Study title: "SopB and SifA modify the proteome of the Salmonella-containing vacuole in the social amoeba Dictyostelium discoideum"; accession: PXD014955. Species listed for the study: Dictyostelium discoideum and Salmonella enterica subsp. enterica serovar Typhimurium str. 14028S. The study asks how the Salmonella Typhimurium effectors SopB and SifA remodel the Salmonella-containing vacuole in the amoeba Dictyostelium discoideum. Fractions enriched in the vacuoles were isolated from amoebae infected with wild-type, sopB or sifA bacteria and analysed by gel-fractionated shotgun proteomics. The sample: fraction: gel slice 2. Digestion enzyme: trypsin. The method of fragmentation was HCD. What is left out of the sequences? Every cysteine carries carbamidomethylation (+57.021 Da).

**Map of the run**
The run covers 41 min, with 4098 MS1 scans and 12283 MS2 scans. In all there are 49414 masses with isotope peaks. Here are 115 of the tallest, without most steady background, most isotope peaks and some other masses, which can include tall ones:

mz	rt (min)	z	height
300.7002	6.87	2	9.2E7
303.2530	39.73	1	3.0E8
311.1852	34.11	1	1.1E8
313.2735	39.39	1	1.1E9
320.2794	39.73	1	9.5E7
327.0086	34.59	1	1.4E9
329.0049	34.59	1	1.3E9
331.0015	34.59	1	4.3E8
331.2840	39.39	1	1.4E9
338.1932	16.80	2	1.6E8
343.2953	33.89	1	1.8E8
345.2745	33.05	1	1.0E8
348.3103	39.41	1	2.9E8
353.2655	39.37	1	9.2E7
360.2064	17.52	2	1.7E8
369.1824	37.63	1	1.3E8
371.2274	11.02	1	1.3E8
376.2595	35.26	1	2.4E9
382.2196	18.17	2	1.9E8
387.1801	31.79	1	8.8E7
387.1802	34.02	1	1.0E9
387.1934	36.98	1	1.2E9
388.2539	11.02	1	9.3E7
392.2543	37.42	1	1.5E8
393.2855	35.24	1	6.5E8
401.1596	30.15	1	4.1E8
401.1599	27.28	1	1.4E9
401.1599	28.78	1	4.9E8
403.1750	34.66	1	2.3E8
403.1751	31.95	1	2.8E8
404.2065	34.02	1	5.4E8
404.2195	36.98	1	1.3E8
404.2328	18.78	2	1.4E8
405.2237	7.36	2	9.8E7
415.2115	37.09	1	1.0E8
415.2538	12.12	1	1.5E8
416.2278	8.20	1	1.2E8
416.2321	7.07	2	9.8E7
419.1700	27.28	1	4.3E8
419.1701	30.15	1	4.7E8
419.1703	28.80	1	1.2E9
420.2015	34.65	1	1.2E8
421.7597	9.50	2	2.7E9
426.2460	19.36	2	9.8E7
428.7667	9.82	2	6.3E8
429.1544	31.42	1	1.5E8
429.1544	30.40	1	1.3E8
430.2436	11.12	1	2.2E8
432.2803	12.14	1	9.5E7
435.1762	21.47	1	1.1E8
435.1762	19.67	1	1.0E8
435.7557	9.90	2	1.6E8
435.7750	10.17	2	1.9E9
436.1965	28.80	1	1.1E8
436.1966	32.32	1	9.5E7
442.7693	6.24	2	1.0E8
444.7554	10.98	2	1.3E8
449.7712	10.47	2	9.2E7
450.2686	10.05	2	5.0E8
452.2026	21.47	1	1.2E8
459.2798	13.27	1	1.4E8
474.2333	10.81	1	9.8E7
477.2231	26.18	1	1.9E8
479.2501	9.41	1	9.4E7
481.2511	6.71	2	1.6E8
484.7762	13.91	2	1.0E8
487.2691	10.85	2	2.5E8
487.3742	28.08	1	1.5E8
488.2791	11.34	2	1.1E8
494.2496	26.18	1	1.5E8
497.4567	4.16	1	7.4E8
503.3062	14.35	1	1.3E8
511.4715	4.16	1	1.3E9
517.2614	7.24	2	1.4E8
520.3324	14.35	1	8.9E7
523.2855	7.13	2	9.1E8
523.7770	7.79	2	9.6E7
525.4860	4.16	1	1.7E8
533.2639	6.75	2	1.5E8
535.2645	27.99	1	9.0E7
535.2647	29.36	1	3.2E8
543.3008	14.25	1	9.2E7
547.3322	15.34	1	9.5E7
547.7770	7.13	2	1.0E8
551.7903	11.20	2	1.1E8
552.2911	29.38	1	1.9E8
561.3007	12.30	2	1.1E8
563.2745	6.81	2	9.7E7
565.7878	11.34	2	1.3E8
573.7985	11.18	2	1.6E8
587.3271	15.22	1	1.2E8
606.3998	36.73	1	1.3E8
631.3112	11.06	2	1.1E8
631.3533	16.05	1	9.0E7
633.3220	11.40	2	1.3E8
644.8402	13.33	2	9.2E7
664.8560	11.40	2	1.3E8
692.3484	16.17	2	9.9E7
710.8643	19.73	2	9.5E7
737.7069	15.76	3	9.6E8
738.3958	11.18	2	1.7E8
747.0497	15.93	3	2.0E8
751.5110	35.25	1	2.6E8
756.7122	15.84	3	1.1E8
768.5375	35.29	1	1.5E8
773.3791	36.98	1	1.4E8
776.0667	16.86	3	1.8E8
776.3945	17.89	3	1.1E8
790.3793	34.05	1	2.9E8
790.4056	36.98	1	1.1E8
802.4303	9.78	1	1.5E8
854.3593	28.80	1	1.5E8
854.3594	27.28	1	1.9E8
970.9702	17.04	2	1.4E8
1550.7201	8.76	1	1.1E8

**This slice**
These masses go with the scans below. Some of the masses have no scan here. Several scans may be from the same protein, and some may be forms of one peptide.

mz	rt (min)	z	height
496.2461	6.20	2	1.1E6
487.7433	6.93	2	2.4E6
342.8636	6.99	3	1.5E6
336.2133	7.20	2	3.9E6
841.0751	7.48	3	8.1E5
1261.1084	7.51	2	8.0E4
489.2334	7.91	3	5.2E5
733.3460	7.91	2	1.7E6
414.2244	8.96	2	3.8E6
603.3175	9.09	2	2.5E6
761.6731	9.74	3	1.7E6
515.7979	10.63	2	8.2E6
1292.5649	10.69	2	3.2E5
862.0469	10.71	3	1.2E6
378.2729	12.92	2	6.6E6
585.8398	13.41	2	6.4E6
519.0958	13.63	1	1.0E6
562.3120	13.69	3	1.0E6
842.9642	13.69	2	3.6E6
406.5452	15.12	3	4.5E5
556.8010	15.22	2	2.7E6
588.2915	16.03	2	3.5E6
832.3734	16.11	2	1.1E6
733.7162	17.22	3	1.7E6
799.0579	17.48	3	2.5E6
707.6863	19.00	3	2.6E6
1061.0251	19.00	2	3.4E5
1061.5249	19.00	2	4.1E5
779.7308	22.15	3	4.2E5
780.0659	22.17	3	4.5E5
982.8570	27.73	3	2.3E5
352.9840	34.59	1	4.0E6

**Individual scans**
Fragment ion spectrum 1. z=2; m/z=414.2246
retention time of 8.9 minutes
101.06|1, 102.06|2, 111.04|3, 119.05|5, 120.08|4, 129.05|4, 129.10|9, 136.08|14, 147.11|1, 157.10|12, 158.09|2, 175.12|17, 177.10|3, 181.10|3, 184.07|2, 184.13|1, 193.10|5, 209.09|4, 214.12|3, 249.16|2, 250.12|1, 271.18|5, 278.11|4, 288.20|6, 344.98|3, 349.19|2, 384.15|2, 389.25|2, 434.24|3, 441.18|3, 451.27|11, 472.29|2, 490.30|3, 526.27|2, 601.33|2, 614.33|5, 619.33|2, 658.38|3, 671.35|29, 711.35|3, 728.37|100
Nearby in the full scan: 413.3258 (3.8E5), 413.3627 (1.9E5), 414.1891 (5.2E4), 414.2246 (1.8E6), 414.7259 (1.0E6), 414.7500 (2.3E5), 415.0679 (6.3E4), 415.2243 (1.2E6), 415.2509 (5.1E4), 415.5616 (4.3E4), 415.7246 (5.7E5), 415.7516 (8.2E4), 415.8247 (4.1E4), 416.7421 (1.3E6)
ID: VGGYYLR
ID confidence: 0.99
Annotated peaks: 129.10 is a2 | 136.08 is Imm-Y | 157.10 is b2 | 158.09 is y1-NH3 | 175.12 is y1 | 214.12 is b3 | 271.18 is y2-NH3 | 278.11 is internal-GGY | 288.20 is y2 | 384.15 is internal-GYY | 434.24 is y3-NH3 | 441.18 is internal-GGYY | 451.27 is y3 | 614.33 is y4 | 671.35 is y5 | 711.35 is y6-NH3 | 728.37 is y6

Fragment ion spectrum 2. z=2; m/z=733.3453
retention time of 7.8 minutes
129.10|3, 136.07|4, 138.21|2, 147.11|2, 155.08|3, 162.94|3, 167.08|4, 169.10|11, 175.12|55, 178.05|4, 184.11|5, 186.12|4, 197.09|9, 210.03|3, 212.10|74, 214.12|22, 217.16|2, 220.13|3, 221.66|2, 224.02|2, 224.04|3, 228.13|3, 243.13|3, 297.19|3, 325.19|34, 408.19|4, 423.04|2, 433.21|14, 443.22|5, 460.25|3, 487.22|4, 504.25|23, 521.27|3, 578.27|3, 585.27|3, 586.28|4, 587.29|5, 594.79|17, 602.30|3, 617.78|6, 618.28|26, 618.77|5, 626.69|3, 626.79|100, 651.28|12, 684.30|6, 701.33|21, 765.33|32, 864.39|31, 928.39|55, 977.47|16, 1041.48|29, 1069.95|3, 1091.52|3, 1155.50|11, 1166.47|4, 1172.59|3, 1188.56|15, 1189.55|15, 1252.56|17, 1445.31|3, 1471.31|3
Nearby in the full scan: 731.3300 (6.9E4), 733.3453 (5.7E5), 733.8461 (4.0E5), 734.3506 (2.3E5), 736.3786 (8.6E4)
ID: VNPNLYNM(ox)AGSNR
ID confidence: 0.99
Annotated peaks: 136.07 is Imm-Y | 175.12 is y1 | 184.11 is internal-NP-CO | 186.12 is a2 | 197.09 is b2-NH3 | 212.10 is internal-NP | 214.12 is b2 | 228.13 is internal-NL | 325.19 is internal-PNL | 408.19 is b4-NH3 | 433.21 is y4 | 487.22 is y5-NH3 | 504.25 is y5 | 521.27 is b5-NH3 | 578.27 is y10²⁺ | 587.29 is y6-CH4SO | 594.79 is y11-CH4SO²⁺ | 617.78 is y11-H2O²⁺ | 618.28 is y11-NH3²⁺ | 626.79 is y11²⁺ | 651.28 is y6 | 701.33 is y7-CH4SO | 765.33 is y7 | 864.39 is y8-CH4SO | 928.39 is y8 | 1041.48 is y9 | 1091.52 is y10-CH4SO | 1252.56 is y11

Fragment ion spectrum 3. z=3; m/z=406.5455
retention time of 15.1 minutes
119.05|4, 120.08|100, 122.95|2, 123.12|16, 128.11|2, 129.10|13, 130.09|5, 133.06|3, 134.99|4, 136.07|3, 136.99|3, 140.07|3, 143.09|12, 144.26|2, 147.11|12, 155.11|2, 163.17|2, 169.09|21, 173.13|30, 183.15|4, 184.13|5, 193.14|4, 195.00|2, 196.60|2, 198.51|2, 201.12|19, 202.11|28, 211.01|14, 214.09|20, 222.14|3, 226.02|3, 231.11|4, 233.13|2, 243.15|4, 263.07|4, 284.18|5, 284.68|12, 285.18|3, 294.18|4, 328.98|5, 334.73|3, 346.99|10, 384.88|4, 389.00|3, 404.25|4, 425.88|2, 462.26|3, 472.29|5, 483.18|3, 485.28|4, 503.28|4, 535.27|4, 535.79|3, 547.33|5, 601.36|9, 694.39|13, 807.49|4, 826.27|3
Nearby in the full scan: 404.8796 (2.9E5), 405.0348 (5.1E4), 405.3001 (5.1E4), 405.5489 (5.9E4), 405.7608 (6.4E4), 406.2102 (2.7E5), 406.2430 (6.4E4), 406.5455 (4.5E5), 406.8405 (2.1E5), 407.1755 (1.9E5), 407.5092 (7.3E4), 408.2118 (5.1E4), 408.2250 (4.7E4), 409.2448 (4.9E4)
ID: FM(ox)DLFRPFK with an M+1 precursor
ID confidence: 0.85
Annotated peaks: 120.08 is Imm-F | 129.10 is y1-H2O | 130.09 is y1-NH3 | 147.11 is y1 | 231.11 is b2-CH4SO | 294.18 is y2 | 384.88 is p-CH4SO³⁺ | 404.25 is y6²⁺ | 503.28 is y8-CH4SO²⁺ | 535.27 is y8²⁺ | 547.33 is y4 | 694.39 is y5 | 807.49 is y6

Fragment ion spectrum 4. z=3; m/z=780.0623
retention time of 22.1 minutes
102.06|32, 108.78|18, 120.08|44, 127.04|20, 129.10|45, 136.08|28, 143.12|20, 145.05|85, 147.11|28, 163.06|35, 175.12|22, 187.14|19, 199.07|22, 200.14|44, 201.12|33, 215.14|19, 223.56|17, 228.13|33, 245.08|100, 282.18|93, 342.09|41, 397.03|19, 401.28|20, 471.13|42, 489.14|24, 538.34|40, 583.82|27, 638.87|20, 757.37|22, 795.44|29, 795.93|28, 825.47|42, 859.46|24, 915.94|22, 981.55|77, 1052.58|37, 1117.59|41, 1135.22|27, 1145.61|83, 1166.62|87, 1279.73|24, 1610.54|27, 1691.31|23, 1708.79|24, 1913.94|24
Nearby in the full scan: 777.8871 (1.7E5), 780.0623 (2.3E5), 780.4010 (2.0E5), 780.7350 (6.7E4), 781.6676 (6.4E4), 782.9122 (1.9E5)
ID: EDDELQQSIINAGVTWHLLR with an M+1 precursor
ID confidence: 0.35
Alternatives: EDDELQQ(deam)SIINAGVTWHLLR - 0.30; EDDELQ(deam)QSIINAGVTWHLLR - 0.25
The 1 Da shift has two readings: isotope or deamidation.
Annotated peaks (top candidate): 102.06 is a1 | 175.12 is y1 | 228.13 is internal-AGV | 245.08 is b2 | 342.09 is b3-H2O | 401.28 is y3 | 471.13 is b4-H2O | 489.14 is b4 | 538.34 is y4 | 583.82 is y10²⁺ | 795.44 is y14-H2O²⁺ | 795.93 is y14-NH3²⁺ | 825.47 is y6 | 1279.73 is y11

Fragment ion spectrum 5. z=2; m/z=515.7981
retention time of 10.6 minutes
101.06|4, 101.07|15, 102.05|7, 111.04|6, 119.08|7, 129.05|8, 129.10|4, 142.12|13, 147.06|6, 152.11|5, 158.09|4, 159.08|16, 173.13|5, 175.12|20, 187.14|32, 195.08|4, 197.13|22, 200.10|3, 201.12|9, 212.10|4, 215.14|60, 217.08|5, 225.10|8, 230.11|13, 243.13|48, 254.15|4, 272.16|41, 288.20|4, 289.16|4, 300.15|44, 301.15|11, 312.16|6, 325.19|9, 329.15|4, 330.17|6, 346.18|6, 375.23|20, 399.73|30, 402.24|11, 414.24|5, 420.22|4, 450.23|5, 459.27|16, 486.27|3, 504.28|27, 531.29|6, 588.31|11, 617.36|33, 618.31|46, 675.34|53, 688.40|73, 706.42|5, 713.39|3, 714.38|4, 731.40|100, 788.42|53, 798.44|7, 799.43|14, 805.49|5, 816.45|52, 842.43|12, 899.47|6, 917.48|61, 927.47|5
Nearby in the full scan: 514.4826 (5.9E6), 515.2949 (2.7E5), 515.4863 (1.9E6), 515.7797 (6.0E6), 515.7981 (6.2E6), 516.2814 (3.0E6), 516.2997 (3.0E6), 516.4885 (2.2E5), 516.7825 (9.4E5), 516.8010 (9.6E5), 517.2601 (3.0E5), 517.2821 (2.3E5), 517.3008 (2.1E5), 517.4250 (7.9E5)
ID: ITQALESLR
ID confidence: 0.99
Annotated peaks: 101.07 is Imm-Q | 102.05 is Imm-E | 158.09 is y1-NH3 | 175.12 is y1 | 187.14 is a2 | 197.13 is b2-H2O | 215.14 is b2 | 288.20 is y2 | 301.15 is internal-TQA | 312.16 is internal-LES-H2O | 325.19 is b3-H2O | 330.17 is internal-LES | 375.23 is y3 | 399.73 is y7-H2O²⁺ | 414.24 is b4 | 486.27 is y4-H2O | 504.28 is y4 | 617.36 is y5 | 688.40 is y6 | 798.44 is y7-H2O | 799.43 is y7-NH3 | 816.45 is y7

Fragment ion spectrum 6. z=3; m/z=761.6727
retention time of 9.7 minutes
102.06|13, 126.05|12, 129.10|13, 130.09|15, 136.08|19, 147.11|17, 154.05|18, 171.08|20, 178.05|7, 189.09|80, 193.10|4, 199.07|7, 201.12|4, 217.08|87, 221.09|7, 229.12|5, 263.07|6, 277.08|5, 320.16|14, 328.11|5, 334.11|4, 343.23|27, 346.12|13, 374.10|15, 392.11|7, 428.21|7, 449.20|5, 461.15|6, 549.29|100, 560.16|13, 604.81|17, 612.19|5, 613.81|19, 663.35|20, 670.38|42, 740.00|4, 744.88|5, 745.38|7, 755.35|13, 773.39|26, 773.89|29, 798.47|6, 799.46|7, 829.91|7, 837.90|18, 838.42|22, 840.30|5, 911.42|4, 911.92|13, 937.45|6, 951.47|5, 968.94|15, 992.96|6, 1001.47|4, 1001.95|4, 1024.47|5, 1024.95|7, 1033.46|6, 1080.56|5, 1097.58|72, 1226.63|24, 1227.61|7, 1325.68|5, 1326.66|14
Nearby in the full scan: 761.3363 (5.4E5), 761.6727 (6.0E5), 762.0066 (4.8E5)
ID: SEEDM(ox)EGYVEPSDKPTEPVK with an M+1 precursor
ID confidence: 0.99
Annotated peaks: 102.06 is Imm-E | 129.10 is y1-H2O | 130.09 is y1-NH3 | 136.08 is Imm-Y | 147.11 is y1 | 189.09 is a2 | 193.10 is internal-GY-CO | 199.07 is b2-H2O | 201.12 is internal-VE-CO | 217.08 is b2 | 221.09 is internal-GY | 229.12 is internal-VE | 263.07 is internal-DM(ox) | 277.08 is internal-M(ox)E | 320.16 is internal-GYV | 328.11 is b3-H2O | 334.11 is internal-M(ox)EG | 343.23 is y3 | 346.12 is b3 | 374.10 is internal-EDM(ox)-H2O | 392.11 is internal-EDM(ox) | 428.21 is internal-PSDK | 449.20 is internal-EGYV | 461.15 is b4 | 549.29 is y10²⁺ | 604.81 is y11-H2O²⁺ | 613.81 is y11²⁺ | 663.35 is y12²⁺ | 670.38 is y6 | 744.88 is y13²⁺ | 745.38 is y13²⁺+i | 773.39 is y14²⁺ | 773.89 is y14²⁺+i | 798.47 is y7 | 837.90 is y15²⁺ | 911.42 is y16²⁺ | 911.92 is y16²⁺+i | 968.94 is y17²⁺ | 1001.47 is y18-CH4SO²⁺ | 1024.47 is y18-H2O²⁺ | 1024.95 is y18-NH3²⁺ | 1033.46 is y18²⁺ | 1080.56 is y10-NH3 | 1097.58 is y10 | 1226.63 is y11 | 1325.68 is y12

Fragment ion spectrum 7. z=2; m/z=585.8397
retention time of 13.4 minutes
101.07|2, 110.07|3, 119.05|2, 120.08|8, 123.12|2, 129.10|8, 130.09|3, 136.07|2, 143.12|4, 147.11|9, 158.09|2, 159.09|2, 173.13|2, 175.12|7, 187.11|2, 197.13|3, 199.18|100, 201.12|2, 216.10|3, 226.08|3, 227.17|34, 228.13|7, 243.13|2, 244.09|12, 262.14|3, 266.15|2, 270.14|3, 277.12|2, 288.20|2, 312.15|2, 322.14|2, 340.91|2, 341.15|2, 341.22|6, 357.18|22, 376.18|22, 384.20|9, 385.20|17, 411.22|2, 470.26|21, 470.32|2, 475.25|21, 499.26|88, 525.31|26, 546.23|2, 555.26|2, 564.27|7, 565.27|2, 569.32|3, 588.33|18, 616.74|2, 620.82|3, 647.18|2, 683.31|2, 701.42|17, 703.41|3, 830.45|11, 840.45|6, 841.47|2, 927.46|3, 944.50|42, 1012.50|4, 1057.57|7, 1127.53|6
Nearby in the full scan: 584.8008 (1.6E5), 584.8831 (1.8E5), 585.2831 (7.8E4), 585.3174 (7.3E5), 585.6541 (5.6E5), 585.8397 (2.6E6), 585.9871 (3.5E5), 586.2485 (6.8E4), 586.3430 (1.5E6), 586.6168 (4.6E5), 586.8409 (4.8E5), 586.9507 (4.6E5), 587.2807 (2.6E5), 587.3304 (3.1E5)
ID: LINELLVNDK
ID confidence: 0.99
Annotated peaks: 129.10 is y1-H2O | 130.09 is y1-NH3 | 147.11 is y1 | 199.18 is a2 | 216.10 is internal-NE-CO | 226.08 is internal-NE-H2O | 227.17 is b2 | 228.13 is internal-IN | 243.13 is internal-EL | 244.09 is internal-NE | 262.14 is y2 | 341.22 is b3 | 357.18 is internal-INE | 376.18 is y3 | 470.26 is b4 | 475.25 is y4 | 588.33 is y5 | 701.42 is y6 | 830.45 is y7 | 944.50 is y8

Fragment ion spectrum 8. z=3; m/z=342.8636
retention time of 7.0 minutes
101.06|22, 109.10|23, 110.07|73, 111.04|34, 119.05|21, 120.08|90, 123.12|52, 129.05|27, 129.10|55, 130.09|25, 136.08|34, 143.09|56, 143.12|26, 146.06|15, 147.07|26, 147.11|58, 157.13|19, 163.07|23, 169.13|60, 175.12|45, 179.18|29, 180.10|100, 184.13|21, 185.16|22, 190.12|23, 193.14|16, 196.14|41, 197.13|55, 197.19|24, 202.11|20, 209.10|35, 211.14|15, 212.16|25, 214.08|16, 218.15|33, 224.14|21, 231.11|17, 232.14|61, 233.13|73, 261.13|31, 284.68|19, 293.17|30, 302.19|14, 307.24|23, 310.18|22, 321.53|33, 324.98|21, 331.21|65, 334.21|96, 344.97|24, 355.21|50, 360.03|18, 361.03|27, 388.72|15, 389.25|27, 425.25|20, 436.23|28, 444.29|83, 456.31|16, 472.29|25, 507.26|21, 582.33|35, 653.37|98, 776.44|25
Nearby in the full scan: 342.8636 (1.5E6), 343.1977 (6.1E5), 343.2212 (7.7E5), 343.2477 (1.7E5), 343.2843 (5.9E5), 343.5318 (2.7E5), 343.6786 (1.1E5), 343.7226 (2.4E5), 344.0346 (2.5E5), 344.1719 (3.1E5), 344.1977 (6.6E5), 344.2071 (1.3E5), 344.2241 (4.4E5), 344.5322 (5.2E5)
ID: IM(ox)IANIHAK
ID confidence: 0.99
Annotated peaks: 110.07 is Imm-H | 129.10 is y1-H2O | 130.09 is y1-NH3 | 147.11 is y1 | 197.13 is b2-CH4SO | 218.15 is y2 | 233.13 is a2 | 261.13 is b2 | 321.53 is p-CH4SO³⁺ | 355.21 is y3 | 436.23 is internal-ANIH | 582.33 is y5 | 653.37 is y6

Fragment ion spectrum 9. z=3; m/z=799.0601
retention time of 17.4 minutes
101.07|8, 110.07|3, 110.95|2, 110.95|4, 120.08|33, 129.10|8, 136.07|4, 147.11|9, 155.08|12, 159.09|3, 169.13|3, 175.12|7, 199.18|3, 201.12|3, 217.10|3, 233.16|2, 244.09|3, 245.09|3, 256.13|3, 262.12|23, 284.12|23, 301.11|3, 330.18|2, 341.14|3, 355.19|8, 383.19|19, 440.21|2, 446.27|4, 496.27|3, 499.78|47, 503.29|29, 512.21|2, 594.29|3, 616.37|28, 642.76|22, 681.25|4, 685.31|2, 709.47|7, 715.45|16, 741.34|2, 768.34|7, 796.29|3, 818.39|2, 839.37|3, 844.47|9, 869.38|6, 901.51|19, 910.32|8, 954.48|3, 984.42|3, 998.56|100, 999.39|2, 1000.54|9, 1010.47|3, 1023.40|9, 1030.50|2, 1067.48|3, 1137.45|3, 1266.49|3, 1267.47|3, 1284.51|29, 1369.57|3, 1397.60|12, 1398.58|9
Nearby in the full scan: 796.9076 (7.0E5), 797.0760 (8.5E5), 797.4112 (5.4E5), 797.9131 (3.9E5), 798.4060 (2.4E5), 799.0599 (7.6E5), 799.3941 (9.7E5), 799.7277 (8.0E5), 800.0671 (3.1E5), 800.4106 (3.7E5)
ID: FNINDHQDGGADIPGEVIGSALR
ID confidence: 0.99
Annotated peaks: 101.07 is Imm-Q | 110.07 is Imm-H | 120.08 is Imm-F | 155.08 is internal-PG | 175.12 is y1 | 245.09 is b2-NH3 | 262.12 is b2 | 284.12 is internal-PGE | 301.11 is internal-QDG | 383.19 is internal-DIPG | 446.27 is y4 | 496.27 is internal-PGEVI | 499.78 is y10²⁺ | 503.29 is y5 | 512.21 is b9-H2O²⁺ | 616.37 is y6 | 642.76 is b12²⁺ | 715.45 is y7 | 869.38 is b7 | 901.51 is y9 | 984.42 is b8 | 998.56 is y10 | 1266.49 is b12-H2O | 1284.51 is b12 | 1397.60 is b13

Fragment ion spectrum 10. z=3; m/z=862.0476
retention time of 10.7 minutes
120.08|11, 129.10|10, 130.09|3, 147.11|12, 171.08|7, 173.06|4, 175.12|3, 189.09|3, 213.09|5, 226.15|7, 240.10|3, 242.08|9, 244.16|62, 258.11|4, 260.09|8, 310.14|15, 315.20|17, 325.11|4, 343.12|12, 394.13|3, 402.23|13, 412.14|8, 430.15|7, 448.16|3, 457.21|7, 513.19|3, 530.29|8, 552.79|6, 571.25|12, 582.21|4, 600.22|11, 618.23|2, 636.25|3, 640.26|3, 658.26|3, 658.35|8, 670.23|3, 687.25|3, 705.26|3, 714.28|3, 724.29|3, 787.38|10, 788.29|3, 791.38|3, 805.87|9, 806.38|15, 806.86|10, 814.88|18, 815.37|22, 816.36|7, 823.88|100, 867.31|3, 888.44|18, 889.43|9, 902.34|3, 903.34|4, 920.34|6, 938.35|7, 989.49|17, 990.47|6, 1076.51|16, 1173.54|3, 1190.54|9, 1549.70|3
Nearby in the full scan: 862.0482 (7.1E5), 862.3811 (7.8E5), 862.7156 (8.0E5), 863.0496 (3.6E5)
ID: DGSTSTSSTNPPDFNSTTEQQSAPK
ID confidence: 0.99
Annotated peaks: 120.08 is Imm-F | 129.10 is y1-H2O | 130.09 is y1-NH3 | 147.11 is y1 | 171.08 is internal-ST-H2O | 173.06 is b2 | 189.09 is internal-ST | 213.09 is internal-PD | 226.15 is y2-H2O | 240.10 is internal-EQ-H2O | 242.08 is b3-H2O | 244.16 is y2 | 258.11 is internal-EQ | 260.09 is b3 | 310.14 is internal-PPD | 315.20 is y3 | 343.12 is b4-H2O | 402.23 is y4 | 430.15 is b5-H2O | 448.16 is b5 | 457.21 is internal-PPDF | 530.29 is y5 | 571.25 is internal-PPDFN | 618.23 is b7-H2O | 636.25 is b7 | 658.35 is y6 | 705.26 is b8-H2O | 787.38 is y7 | 814.88 is y15-H2O²⁺ | 815.37 is y15-NH3²⁺ | 823.88 is y15²⁺ | 888.44 is y8 | 920.34 is b10-H2O | 938.35 is b10 | 989.49 is y9 | 1076.51 is y10 | 1173.54 is y11-NH3 | 1190.54 is y11 | 1549.70 is y14

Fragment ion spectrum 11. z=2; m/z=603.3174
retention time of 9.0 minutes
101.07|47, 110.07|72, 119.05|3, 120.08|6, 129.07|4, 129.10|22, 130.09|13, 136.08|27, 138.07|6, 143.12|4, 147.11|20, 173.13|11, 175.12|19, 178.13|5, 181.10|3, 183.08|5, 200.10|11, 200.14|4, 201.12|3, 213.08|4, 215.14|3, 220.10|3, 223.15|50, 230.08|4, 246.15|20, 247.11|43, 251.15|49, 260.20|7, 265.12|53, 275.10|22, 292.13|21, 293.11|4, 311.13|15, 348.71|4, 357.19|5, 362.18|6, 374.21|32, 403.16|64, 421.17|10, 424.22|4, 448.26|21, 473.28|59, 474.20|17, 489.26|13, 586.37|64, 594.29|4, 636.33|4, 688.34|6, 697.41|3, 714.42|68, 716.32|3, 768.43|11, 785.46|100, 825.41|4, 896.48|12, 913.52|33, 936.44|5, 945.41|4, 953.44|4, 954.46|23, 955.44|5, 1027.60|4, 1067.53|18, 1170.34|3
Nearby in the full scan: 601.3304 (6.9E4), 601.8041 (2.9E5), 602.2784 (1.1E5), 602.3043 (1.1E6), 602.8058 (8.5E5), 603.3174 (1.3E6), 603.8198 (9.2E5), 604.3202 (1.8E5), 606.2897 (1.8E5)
ID: EYQAQLVQAR
ID confidence: 0.99
Annotated peaks: 101.07 is Imm-Q | 136.08 is Imm-Y | 175.12 is y1 | 200.10 is internal-QA | 246.15 is y2 | 265.12 is a2 | 275.10 is b2-H2O | 292.13 is internal-YQ | 293.11 is b2 | 357.19 is y3-NH3 | 403.16 is b3-H2O | 421.17 is b3 | 473.28 is y4 | 474.20 is b4-H2O | 586.37 is y5 | 714.42 is y6 | 716.32 is b6-NH3 | 768.43 is y7-NH3 | 785.46 is y7 | 896.48 is y8-NH3 | 913.52 is y8

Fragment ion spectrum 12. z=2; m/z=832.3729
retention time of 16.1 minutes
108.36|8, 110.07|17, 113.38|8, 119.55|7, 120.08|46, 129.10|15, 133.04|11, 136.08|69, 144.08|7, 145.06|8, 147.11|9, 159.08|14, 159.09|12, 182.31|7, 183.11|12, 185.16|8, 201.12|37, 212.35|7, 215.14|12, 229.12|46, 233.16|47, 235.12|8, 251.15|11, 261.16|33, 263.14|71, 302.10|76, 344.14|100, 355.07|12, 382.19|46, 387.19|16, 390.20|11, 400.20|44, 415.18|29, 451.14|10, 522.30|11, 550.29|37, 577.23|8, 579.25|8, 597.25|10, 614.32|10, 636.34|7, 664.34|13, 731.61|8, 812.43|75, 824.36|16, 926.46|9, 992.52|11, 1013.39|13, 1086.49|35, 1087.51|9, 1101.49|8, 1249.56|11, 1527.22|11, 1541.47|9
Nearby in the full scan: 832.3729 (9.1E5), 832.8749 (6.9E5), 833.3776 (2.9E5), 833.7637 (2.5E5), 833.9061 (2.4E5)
ID: LDDAYCNPTTIHPF
ID confidence: 0.99
Annotated peaks: 110.07 is Imm-H | 120.08 is Imm-F | 133.04 is Imm-C(cam) | 136.08 is Imm-Y | 201.12 is a2 | 215.14 is internal-TI | 229.12 is b2 | 235.12 is internal-HP | 251.15 is internal-IH | 263.14 is y2 | 302.10 is internal-DDA | 344.14 is b3 | 382.19 is y3-H2O | 387.19 is a4 | 400.20 is y3 | 415.18 is b4 | 550.29 is internal-PTTIH | 614.32 is y5 | 812.43 is y7 | 926.46 is y8 | 1086.49 is y9 | 1249.56 is y10

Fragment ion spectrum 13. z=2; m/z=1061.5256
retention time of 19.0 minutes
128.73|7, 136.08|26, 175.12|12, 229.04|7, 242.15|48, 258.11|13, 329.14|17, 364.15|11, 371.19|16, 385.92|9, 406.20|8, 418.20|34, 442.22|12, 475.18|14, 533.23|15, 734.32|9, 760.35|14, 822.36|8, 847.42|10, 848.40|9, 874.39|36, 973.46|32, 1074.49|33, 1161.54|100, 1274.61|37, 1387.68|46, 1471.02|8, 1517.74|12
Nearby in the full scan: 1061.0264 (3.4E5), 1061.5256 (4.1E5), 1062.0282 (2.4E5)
ID: IQEAYELLSTVNNIDNER with an M+1 precursor
ID confidence: 0.99
Annotated peaks: 136.08 is Imm-Y | 175.12 is y1 | 242.15 is b2 | 258.11 is internal-QE | 329.14 is internal-QEA | 364.15 is internal-EAY | 371.19 is b3 | 406.20 is internal-YEL | 418.20 is y3 | 442.22 is b4 | 533.23 is y4 | 734.32 is b6 | 760.35 is y6 | 847.42 is b7 | 874.39 is y7 | 973.46 is y8 | 1161.54 is y10 | 1274.61 is y11 | 1387.68 is y12

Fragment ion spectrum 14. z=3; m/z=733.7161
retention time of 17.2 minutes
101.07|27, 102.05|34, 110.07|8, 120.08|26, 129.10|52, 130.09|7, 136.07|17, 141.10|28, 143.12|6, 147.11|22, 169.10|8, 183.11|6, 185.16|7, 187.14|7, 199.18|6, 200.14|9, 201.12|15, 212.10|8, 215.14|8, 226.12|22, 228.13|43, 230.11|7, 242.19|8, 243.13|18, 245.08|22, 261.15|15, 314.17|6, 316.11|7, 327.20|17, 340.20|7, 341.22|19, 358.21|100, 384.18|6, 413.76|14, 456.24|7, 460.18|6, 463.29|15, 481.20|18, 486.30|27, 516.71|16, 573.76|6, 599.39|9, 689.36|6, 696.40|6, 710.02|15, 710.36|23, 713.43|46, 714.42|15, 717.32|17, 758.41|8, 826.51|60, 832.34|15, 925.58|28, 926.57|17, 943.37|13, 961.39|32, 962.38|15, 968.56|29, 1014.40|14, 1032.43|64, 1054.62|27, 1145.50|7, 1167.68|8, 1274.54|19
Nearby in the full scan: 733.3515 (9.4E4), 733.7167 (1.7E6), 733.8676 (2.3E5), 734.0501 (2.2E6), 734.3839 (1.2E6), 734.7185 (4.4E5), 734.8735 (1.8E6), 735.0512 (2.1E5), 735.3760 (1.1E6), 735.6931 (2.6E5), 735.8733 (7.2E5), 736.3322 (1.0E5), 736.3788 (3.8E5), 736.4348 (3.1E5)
ID: APQSM(ox)SVDEALEVLNLKPNK
ID confidence: 0.98
Annotated peaks: 101.07 is Imm-Q | 102.05 is Imm-E | 129.10 is y1-H2O | 130.09 is y1-NH3 | 141.10 is a2 | 147.11 is y1 | 169.10 is b2 | 200.14 is internal-LN-CO | 212.10 is internal-PN | 215.14 is internal-LE-CO | 226.12 is internal-PQ | 228.13 is internal-LN | 242.19 is internal-LK | 243.13 is internal-LE | 245.08 is internal-DE | 261.15 is y2 | 314.17 is internal-EAL | 316.11 is internal-DEA | 327.20 is internal-VLN | 340.20 is y3-H2O | 341.22 is internal-LNL | 358.21 is y3 | 384.18 is b4 | 413.76 is y7²⁺ | 456.24 is internal-EVLN | 460.18 is internal-PQSM(ox) | 463.29 is y8²⁺ | 486.30 is y4 | 599.39 is y5 | 696.40 is y6-NH3 | 713.43 is y6 | 717.32 is b7 | 826.51 is y7 | 832.34 is b8 | 925.58 is y8 | 943.37 is b9-H2O | 961.39 is b9 | 1014.40 is b10-H2O | 1032.43 is b10 | 1054.62 is y9 | 1145.50 is b11 | 1274.54 is b12

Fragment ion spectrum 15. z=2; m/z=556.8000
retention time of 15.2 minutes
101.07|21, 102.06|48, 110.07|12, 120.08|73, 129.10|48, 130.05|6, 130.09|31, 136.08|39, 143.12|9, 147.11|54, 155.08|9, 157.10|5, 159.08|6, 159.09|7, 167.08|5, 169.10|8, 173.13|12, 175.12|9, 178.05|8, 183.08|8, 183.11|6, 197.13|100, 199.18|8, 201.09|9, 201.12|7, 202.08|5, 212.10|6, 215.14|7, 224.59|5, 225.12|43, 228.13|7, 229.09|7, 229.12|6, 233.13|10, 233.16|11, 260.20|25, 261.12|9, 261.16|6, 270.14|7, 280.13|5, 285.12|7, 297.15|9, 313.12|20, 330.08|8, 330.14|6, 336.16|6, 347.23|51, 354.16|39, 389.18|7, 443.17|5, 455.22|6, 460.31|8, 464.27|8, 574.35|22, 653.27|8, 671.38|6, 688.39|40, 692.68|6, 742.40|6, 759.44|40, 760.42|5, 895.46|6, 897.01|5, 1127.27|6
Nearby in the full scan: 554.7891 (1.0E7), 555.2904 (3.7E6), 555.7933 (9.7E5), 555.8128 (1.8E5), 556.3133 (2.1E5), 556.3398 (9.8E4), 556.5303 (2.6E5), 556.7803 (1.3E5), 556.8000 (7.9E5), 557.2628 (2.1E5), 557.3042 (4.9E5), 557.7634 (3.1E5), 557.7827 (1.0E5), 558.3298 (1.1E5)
ID: (pyro)-QLEANNLSLK
ID confidence: 0.99
Annotated peaks: 101.07 is Imm-Q | 102.06 is Imm-E | 129.10 is y1-H2O | 130.09 is y1-NH3 | 147.11 is y1 | 173.13 is internal-LS-CO | 183.08 is internal-EA-H2O | 183.11 is internal-LS-H2O | 197.13 is a2 | 201.09 is internal-EA | 201.12 is internal-LS | 225.12 is b2 | 228.13 is internal-NL | 229.09 is internal-NN | 260.20 is y2 | 336.16 is b3-H2O | 347.23 is y3 | 354.16 is b3 | 460.31 is y4 | 574.35 is y5 | 688.39 is y6 | 742.40 is y7-NH3 | 759.44 is y7

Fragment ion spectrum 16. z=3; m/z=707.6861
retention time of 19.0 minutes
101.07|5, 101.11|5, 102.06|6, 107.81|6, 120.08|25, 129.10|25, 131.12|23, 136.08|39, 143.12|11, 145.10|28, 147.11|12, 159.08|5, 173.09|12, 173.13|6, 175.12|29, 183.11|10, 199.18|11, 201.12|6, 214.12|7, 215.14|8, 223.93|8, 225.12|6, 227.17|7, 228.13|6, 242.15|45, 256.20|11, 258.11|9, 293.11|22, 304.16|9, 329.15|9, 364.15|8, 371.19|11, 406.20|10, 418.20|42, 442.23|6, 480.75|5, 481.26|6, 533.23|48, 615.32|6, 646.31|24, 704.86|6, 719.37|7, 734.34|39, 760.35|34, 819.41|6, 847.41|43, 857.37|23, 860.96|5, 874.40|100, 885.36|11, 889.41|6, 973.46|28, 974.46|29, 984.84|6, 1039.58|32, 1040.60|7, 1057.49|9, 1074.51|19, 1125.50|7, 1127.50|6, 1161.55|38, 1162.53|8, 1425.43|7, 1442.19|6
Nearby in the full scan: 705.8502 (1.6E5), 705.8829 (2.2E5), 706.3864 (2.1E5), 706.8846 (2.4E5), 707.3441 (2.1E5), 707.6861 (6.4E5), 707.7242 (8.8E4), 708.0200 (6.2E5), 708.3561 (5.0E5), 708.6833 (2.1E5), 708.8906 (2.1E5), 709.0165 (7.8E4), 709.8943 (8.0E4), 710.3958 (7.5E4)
ID: IQEAYELLSTVNNIDNER
ID confidence: 0.99
Annotated peaks: 101.07 is Imm-Q | 102.06 is Imm-E | 136.08 is Imm-Y | 173.13 is internal-LS-CO | 175.12 is y1 | 183.11 is internal-LS-H2O | 199.18 is internal-LL-CO | 201.12 is internal-LS | 214.12 is internal-VN | 225.12 is b2-NH3 | 227.17 is internal-LL | 228.13 is internal-NI | 242.15 is b2 | 258.11 is internal-QE | 293.11 is internal-YE | 304.16 is y2 | 329.15 is internal-QEA | 364.15 is internal-EAY | 371.19 is b3 | 406.20 is internal-YEL | 418.20 is y3 | 442.23 is b4 | 533.23 is y4 | 646.31 is y5 | 734.34 is b6 | 760.35 is y6 | 847.41 is b7 | 857.37 is y7-NH3 | 874.40 is y7 | 973.46 is y8 | 974.46 is y8+i | 1057.49 is y9-NH3 | 1074.51 is y9 | 1161.55 is y10

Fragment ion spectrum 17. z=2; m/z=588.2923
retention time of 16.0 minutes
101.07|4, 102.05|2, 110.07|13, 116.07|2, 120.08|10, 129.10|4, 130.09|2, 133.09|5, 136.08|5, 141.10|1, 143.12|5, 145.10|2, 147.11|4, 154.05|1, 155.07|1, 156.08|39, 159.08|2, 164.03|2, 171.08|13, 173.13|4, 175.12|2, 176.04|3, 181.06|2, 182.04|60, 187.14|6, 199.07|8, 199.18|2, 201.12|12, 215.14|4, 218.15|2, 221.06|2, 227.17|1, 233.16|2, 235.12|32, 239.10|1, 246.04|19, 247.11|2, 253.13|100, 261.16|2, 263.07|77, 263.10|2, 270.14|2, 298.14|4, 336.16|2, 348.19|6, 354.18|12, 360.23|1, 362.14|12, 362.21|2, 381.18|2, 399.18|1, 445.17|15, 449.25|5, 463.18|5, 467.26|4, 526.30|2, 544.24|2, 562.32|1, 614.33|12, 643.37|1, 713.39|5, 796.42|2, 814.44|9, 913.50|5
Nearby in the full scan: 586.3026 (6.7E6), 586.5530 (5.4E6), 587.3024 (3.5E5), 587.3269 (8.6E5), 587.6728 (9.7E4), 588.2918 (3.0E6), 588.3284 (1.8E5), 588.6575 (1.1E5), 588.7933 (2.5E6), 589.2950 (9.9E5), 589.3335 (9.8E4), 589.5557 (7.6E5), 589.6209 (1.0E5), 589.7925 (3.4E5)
ID: DM(ox)VTVFLTPH
ID confidence: 0.99
Annotated peaks: 110.07 is Imm-H | 120.08 is Imm-F | 156.08 is y1 | 173.13 is internal-VT-CO | 187.14 is internal-LT-CO | 199.07 is b2-CH4SO | 201.12 is internal-VT | 215.14 is internal-LT | 233.16 is internal-FL-CO | 235.12 is y2-H2O | 247.11 is internal-M(ox)V | 253.13 is y2 | 261.16 is internal-FL | 263.07 is b2 | 298.14 is b3-CH4SO | 336.16 is y3-H2O | 348.19 is y6-H2O²⁺ | 354.18 is y3 | 360.23 is internal-VFL | 362.14 is b3 | 362.21 is internal-FLT | 399.18 is b4-CH4SO | 445.17 is b4-H2O | 449.25 is y4-H2O | 463.18 is b4 | 467.26 is y4 | 544.24 is b5-H2O | 614.33 is y5 | 713.39 is y6 | 796.42 is y7-H2O | 814.44 is y7 | 913.50 is y8

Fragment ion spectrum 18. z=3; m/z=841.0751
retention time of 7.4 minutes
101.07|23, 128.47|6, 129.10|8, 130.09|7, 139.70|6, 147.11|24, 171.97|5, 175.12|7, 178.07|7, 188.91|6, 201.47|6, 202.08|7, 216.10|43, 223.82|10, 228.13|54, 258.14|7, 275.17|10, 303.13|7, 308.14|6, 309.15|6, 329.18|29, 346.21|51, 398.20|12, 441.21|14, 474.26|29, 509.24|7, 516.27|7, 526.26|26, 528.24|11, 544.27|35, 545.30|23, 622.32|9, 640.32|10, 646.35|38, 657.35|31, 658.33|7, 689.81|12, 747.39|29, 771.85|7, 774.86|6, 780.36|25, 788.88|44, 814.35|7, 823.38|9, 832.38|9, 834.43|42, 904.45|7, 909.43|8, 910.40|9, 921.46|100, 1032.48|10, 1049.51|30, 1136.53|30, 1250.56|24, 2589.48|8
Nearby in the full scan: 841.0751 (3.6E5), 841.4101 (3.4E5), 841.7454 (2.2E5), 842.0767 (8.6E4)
ID: INTSQINSSPTQNSQSSTTAQAQK
ID confidence: 0.99
Annotated peaks: 101.07 is Imm-Q | 129.10 is y1-H2O | 130.09 is y1-NH3 | 147.11 is y1 | 202.08 is internal-NS | 216.10 is internal-NT | 228.13 is b2 | 258.14 is y2-NH3 | 275.17 is y2 | 303.13 is internal-NTS | 329.18 is b3 | 346.21 is y3 | 398.20 is b4-H2O | 441.21 is internal-PTQN | 474.26 is y4 | 516.27 is y10-H2O²⁺ | 526.26 is b5-H2O | 528.24 is internal-PTQNS | 544.27 is b5 | 545.30 is y5 | 640.32 is b6-NH3 | 646.35 is y6 | 657.35 is b6 | 747.39 is y7 | 780.36 is y15-NH3²⁺ | 788.88 is y15²⁺ | 823.38 is y16-H2O²⁺ | 832.38 is y16²⁺ | 834.43 is y8 | 904.45 is y9-NH3 | 921.46 is y9 | 1032.48 is y10-NH3 | 1049.51 is y10 | 1136.53 is y11

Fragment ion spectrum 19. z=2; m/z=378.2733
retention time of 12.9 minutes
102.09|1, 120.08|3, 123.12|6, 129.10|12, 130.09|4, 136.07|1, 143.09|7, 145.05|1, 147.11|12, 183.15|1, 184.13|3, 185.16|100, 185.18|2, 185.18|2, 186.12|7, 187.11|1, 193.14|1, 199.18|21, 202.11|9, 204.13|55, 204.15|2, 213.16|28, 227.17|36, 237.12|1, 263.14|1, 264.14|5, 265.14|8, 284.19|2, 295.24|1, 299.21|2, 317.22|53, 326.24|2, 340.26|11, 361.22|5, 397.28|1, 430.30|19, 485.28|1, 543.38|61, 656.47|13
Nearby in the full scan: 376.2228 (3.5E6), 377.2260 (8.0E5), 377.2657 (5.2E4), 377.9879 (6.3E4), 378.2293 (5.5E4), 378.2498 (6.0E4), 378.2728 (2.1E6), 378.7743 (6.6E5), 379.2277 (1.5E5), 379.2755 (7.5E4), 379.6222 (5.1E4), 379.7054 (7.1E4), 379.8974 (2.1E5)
ID: VILLIGK
ID confidence: 0.99
Annotated peaks: 129.10 is y1-H2O | 130.09 is y1-NH3 | 147.11 is y1 | 185.16 is a2 | 186.12 is y2-H2O | 187.11 is y2-NH3 | 199.18 is internal-IL-CO | 204.13 is y2 | 213.16 is b2 | 227.17 is internal-IL | 299.21 is y3-H2O | 317.22 is y3 | 326.24 is b3 | 340.26 is internal-ILL | 397.28 is internal-LLIG | 430.30 is y4 | 543.38 is y5 | 656.47 is y6

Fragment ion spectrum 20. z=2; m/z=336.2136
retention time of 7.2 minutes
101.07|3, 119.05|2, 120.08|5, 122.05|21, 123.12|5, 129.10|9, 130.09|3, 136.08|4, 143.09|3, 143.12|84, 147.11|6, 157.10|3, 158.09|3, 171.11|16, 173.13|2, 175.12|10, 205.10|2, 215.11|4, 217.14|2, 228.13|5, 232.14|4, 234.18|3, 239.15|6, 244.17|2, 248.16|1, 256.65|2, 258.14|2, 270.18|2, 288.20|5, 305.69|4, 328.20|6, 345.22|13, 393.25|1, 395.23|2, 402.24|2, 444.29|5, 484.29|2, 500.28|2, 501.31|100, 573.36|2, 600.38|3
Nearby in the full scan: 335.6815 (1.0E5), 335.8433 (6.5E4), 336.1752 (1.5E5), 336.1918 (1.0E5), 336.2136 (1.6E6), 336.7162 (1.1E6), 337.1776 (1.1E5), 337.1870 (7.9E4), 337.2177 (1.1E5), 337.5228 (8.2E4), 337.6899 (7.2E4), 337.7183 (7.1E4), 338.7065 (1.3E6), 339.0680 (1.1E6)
ID: AVGVLGR
ID confidence: 0.99
Annotated peaks: 129.10 is internal-VG-CO | 143.12 is a2 | 157.10 is internal-VG | 158.09 is y1-NH3 | 171.11 is b2 | 175.12 is y1 | 215.11 is y2-NH3 | 228.13 is b3 | 232.14 is y2 | 270.18 is internal-GVL | 328.20 is y3-NH3 | 345.22 is y3 | 444.29 is y4 | 484.29 is y5-NH3 | 501.31 is y5 | 600.38 is y6

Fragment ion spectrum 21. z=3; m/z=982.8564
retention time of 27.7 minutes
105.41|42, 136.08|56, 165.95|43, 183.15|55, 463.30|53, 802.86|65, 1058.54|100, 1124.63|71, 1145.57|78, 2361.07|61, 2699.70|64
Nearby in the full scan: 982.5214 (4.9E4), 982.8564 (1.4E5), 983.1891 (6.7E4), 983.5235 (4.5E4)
ID: TPLISPAM(ox)ALLYLTVEASPLNSEEITR with an M+1 precursor
ID confidence: 0.60
Annotated peaks: 136.08 is Imm-Y | 1058.54 is y9 | 1124.63 is b11 | 1145.57 is y10

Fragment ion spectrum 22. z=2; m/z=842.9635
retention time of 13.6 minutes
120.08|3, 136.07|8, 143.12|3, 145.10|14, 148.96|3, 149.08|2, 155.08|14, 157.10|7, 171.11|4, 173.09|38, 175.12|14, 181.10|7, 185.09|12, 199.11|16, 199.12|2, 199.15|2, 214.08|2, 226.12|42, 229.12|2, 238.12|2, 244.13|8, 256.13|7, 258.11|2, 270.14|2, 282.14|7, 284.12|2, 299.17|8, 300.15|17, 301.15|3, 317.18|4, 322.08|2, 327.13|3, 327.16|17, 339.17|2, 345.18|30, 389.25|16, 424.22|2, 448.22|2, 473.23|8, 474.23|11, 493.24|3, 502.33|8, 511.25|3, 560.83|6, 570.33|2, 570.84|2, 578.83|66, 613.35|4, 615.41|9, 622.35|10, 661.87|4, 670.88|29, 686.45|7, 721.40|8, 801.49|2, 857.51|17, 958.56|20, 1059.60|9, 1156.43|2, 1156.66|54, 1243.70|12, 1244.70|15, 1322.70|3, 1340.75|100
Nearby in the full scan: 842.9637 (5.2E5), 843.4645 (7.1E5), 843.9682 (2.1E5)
ID: ATATPSPTTGNALITIR
ID confidence: 0.99
Annotated peaks: 145.10 is a2 | 155.08 is b2-H2O | 157.10 is internal-PS-CO | 171.11 is internal-TP-CO | 173.09 is b2 | 175.12 is y1 | 181.10 is internal-TP-H2O | 185.09 is internal-PS | 199.11 is internal-TP | 226.12 is b3-H2O | 244.13 is b3 | 270.14 is internal-ATP | 282.14 is internal-PSP | 299.17 is internal-NAL | 300.15 is internal-PTT | 317.18 is a4 | 327.16 is b4-H2O | 345.18 is b4 | 389.25 is y3 | 424.22 is b5-H2O | 502.33 is y4 | 511.25 is b6-H2O | 570.33 is y11-NH3²⁺ | 578.83 is y11²⁺ | 613.35 is y12-H2O²⁺ | 615.41 is y5 | 622.35 is y12²⁺ | 661.87 is y13-H2O²⁺ | 670.88 is y13²⁺ | 686.45 is y6 | 721.40 is y14²⁺ | 857.51 is y8 | 958.56 is y9 | 1156.66 is y11 | 1243.70 is y12 | 1244.70 is y12+i | 1340.75 is y13

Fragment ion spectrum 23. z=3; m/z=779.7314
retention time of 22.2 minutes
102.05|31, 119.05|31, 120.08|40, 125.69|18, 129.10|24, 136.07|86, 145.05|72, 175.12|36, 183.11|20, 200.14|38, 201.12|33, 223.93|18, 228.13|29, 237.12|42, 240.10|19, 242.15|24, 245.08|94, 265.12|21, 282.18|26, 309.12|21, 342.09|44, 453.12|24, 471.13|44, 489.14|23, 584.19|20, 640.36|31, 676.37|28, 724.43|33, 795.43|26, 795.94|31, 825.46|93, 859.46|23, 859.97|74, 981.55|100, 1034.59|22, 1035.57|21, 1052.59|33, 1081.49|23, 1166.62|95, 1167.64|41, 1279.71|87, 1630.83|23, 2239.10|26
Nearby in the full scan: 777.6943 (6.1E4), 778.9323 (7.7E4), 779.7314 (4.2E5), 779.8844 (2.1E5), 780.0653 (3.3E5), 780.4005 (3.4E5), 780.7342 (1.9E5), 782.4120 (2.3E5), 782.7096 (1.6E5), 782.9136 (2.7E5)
ID: EDDELQQSIINAGVTWHLLR
ID confidence: 0.90
Annotated peaks: 102.05 is a1 | 175.12 is y1 | 200.14 is internal-IN-CO | 201.12 is internal-SI | 228.13 is internal-IN | 245.08 is b2 | 342.09 is b3-H2O | 471.13 is b4-H2O | 489.14 is b4 | 640.36 is y11²⁺ | 724.43 is y5 | 795.43 is y14-H2O²⁺ | 795.94 is y14-NH3²⁺ | 825.46 is y6 | 859.46 is y15-H2O²⁺ | 859.97 is y15-NH3²⁺ | 981.55 is y8 | 1034.59 is y9-H2O | 1035.57 is y9-NH3 | 1052.59 is y9 | 1166.62 is y10 | 1279.71 is y11

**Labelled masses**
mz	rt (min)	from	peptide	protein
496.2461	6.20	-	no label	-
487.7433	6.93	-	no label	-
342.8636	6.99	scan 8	IM(ox)IANIHAK	dnajc13
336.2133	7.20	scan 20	AVGVLGR	dnajc13
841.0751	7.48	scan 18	INTSQINSSPTQNSQSSTTAQAQK	dnajc13
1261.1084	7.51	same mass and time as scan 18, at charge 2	INTSQINSSPTQNSQSSTTAQAQK	dnajc13
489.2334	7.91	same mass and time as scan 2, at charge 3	VNPNLYNM(ox)AGSNR	dnajc13
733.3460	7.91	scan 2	VNPNLYNM(ox)AGSNR	dnajc13
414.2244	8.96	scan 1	VGGYYLR	dnajc13
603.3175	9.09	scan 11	EYQAQLVQAR	dnajc13
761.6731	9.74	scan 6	SEEDM(ox)EGYVEPSDKPTEPVK with an M+1 precursor	dnajc13
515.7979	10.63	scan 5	ITQALESLR	dnajc13
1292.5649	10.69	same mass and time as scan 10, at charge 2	DGSTSTSSTNPPDFNSTTEQQSAPK	dnajc13
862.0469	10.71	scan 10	DGSTSTSSTNPPDFNSTTEQQSAPK	dnajc13
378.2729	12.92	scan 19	VILLIGK	dnajc13
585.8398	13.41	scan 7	LINELLVNDK	dnajc13
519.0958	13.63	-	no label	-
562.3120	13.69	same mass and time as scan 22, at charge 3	ATATPSPTTGNALITIR	dnajc13
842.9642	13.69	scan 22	ATATPSPTTGNALITIR	dnajc13
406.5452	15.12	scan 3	FM(ox)DLFRPFK with an M+1 precursor	dnajc13
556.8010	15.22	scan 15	(pyro)-QLEANNLSLK	dnajc13
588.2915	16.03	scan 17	DM(ox)VTVFLTPH	dnajc13
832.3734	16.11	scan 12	LDDAYCNPTTIHPF	dnajc13
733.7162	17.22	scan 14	APQSM(ox)SVDEALEVLNLKPNK	dnajc13
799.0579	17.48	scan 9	FNINDHQDGGADIPGEVIGSALR	dnajc13
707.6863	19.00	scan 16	IQEAYELLSTVNNIDNER	dnajc13
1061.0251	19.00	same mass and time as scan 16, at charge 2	IQEAYELLSTVNNIDNER	dnajc13
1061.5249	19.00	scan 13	IQEAYELLSTVNNIDNER with an M+1 precursor	dnajc13
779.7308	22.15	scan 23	EDDELQQSIINAGVTWHLLR	dnajc13
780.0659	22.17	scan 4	EDDELQQSIINAGVTWHLLR with an M+1 precursor (uncertain)	dnajc13
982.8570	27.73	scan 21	TPLISPAM(ox)ALLYLTVEASPLNSEEITR with an M+1 precursor (uncertain)	dnajc13, if the peptide is right
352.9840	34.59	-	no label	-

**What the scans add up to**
- Scans 1, 2, 3, 4, 5, 6, 7, 8, 9, 10, 11, 12, 13, 14, 15, 16, 17, 18, 19, 20, 22 and 23: 20 peptides of J domain-containing protein (dnajc13, Q54LZ3). These scans cover residues 1347-1366, 1406-1423, 1443-1451, 1461-1470, 1557-1598, 1602-1624, 1638-1647, 1679-1698, 1721-1729, 1743-1762, 1873-1896, 1933-1942, 1993-2006, 2022-2028, 2081-2089, 2097-2109, 2219-2225, 2236-2242 and 2292-2301 of its 2592 residues. Scan 21 may belong here too.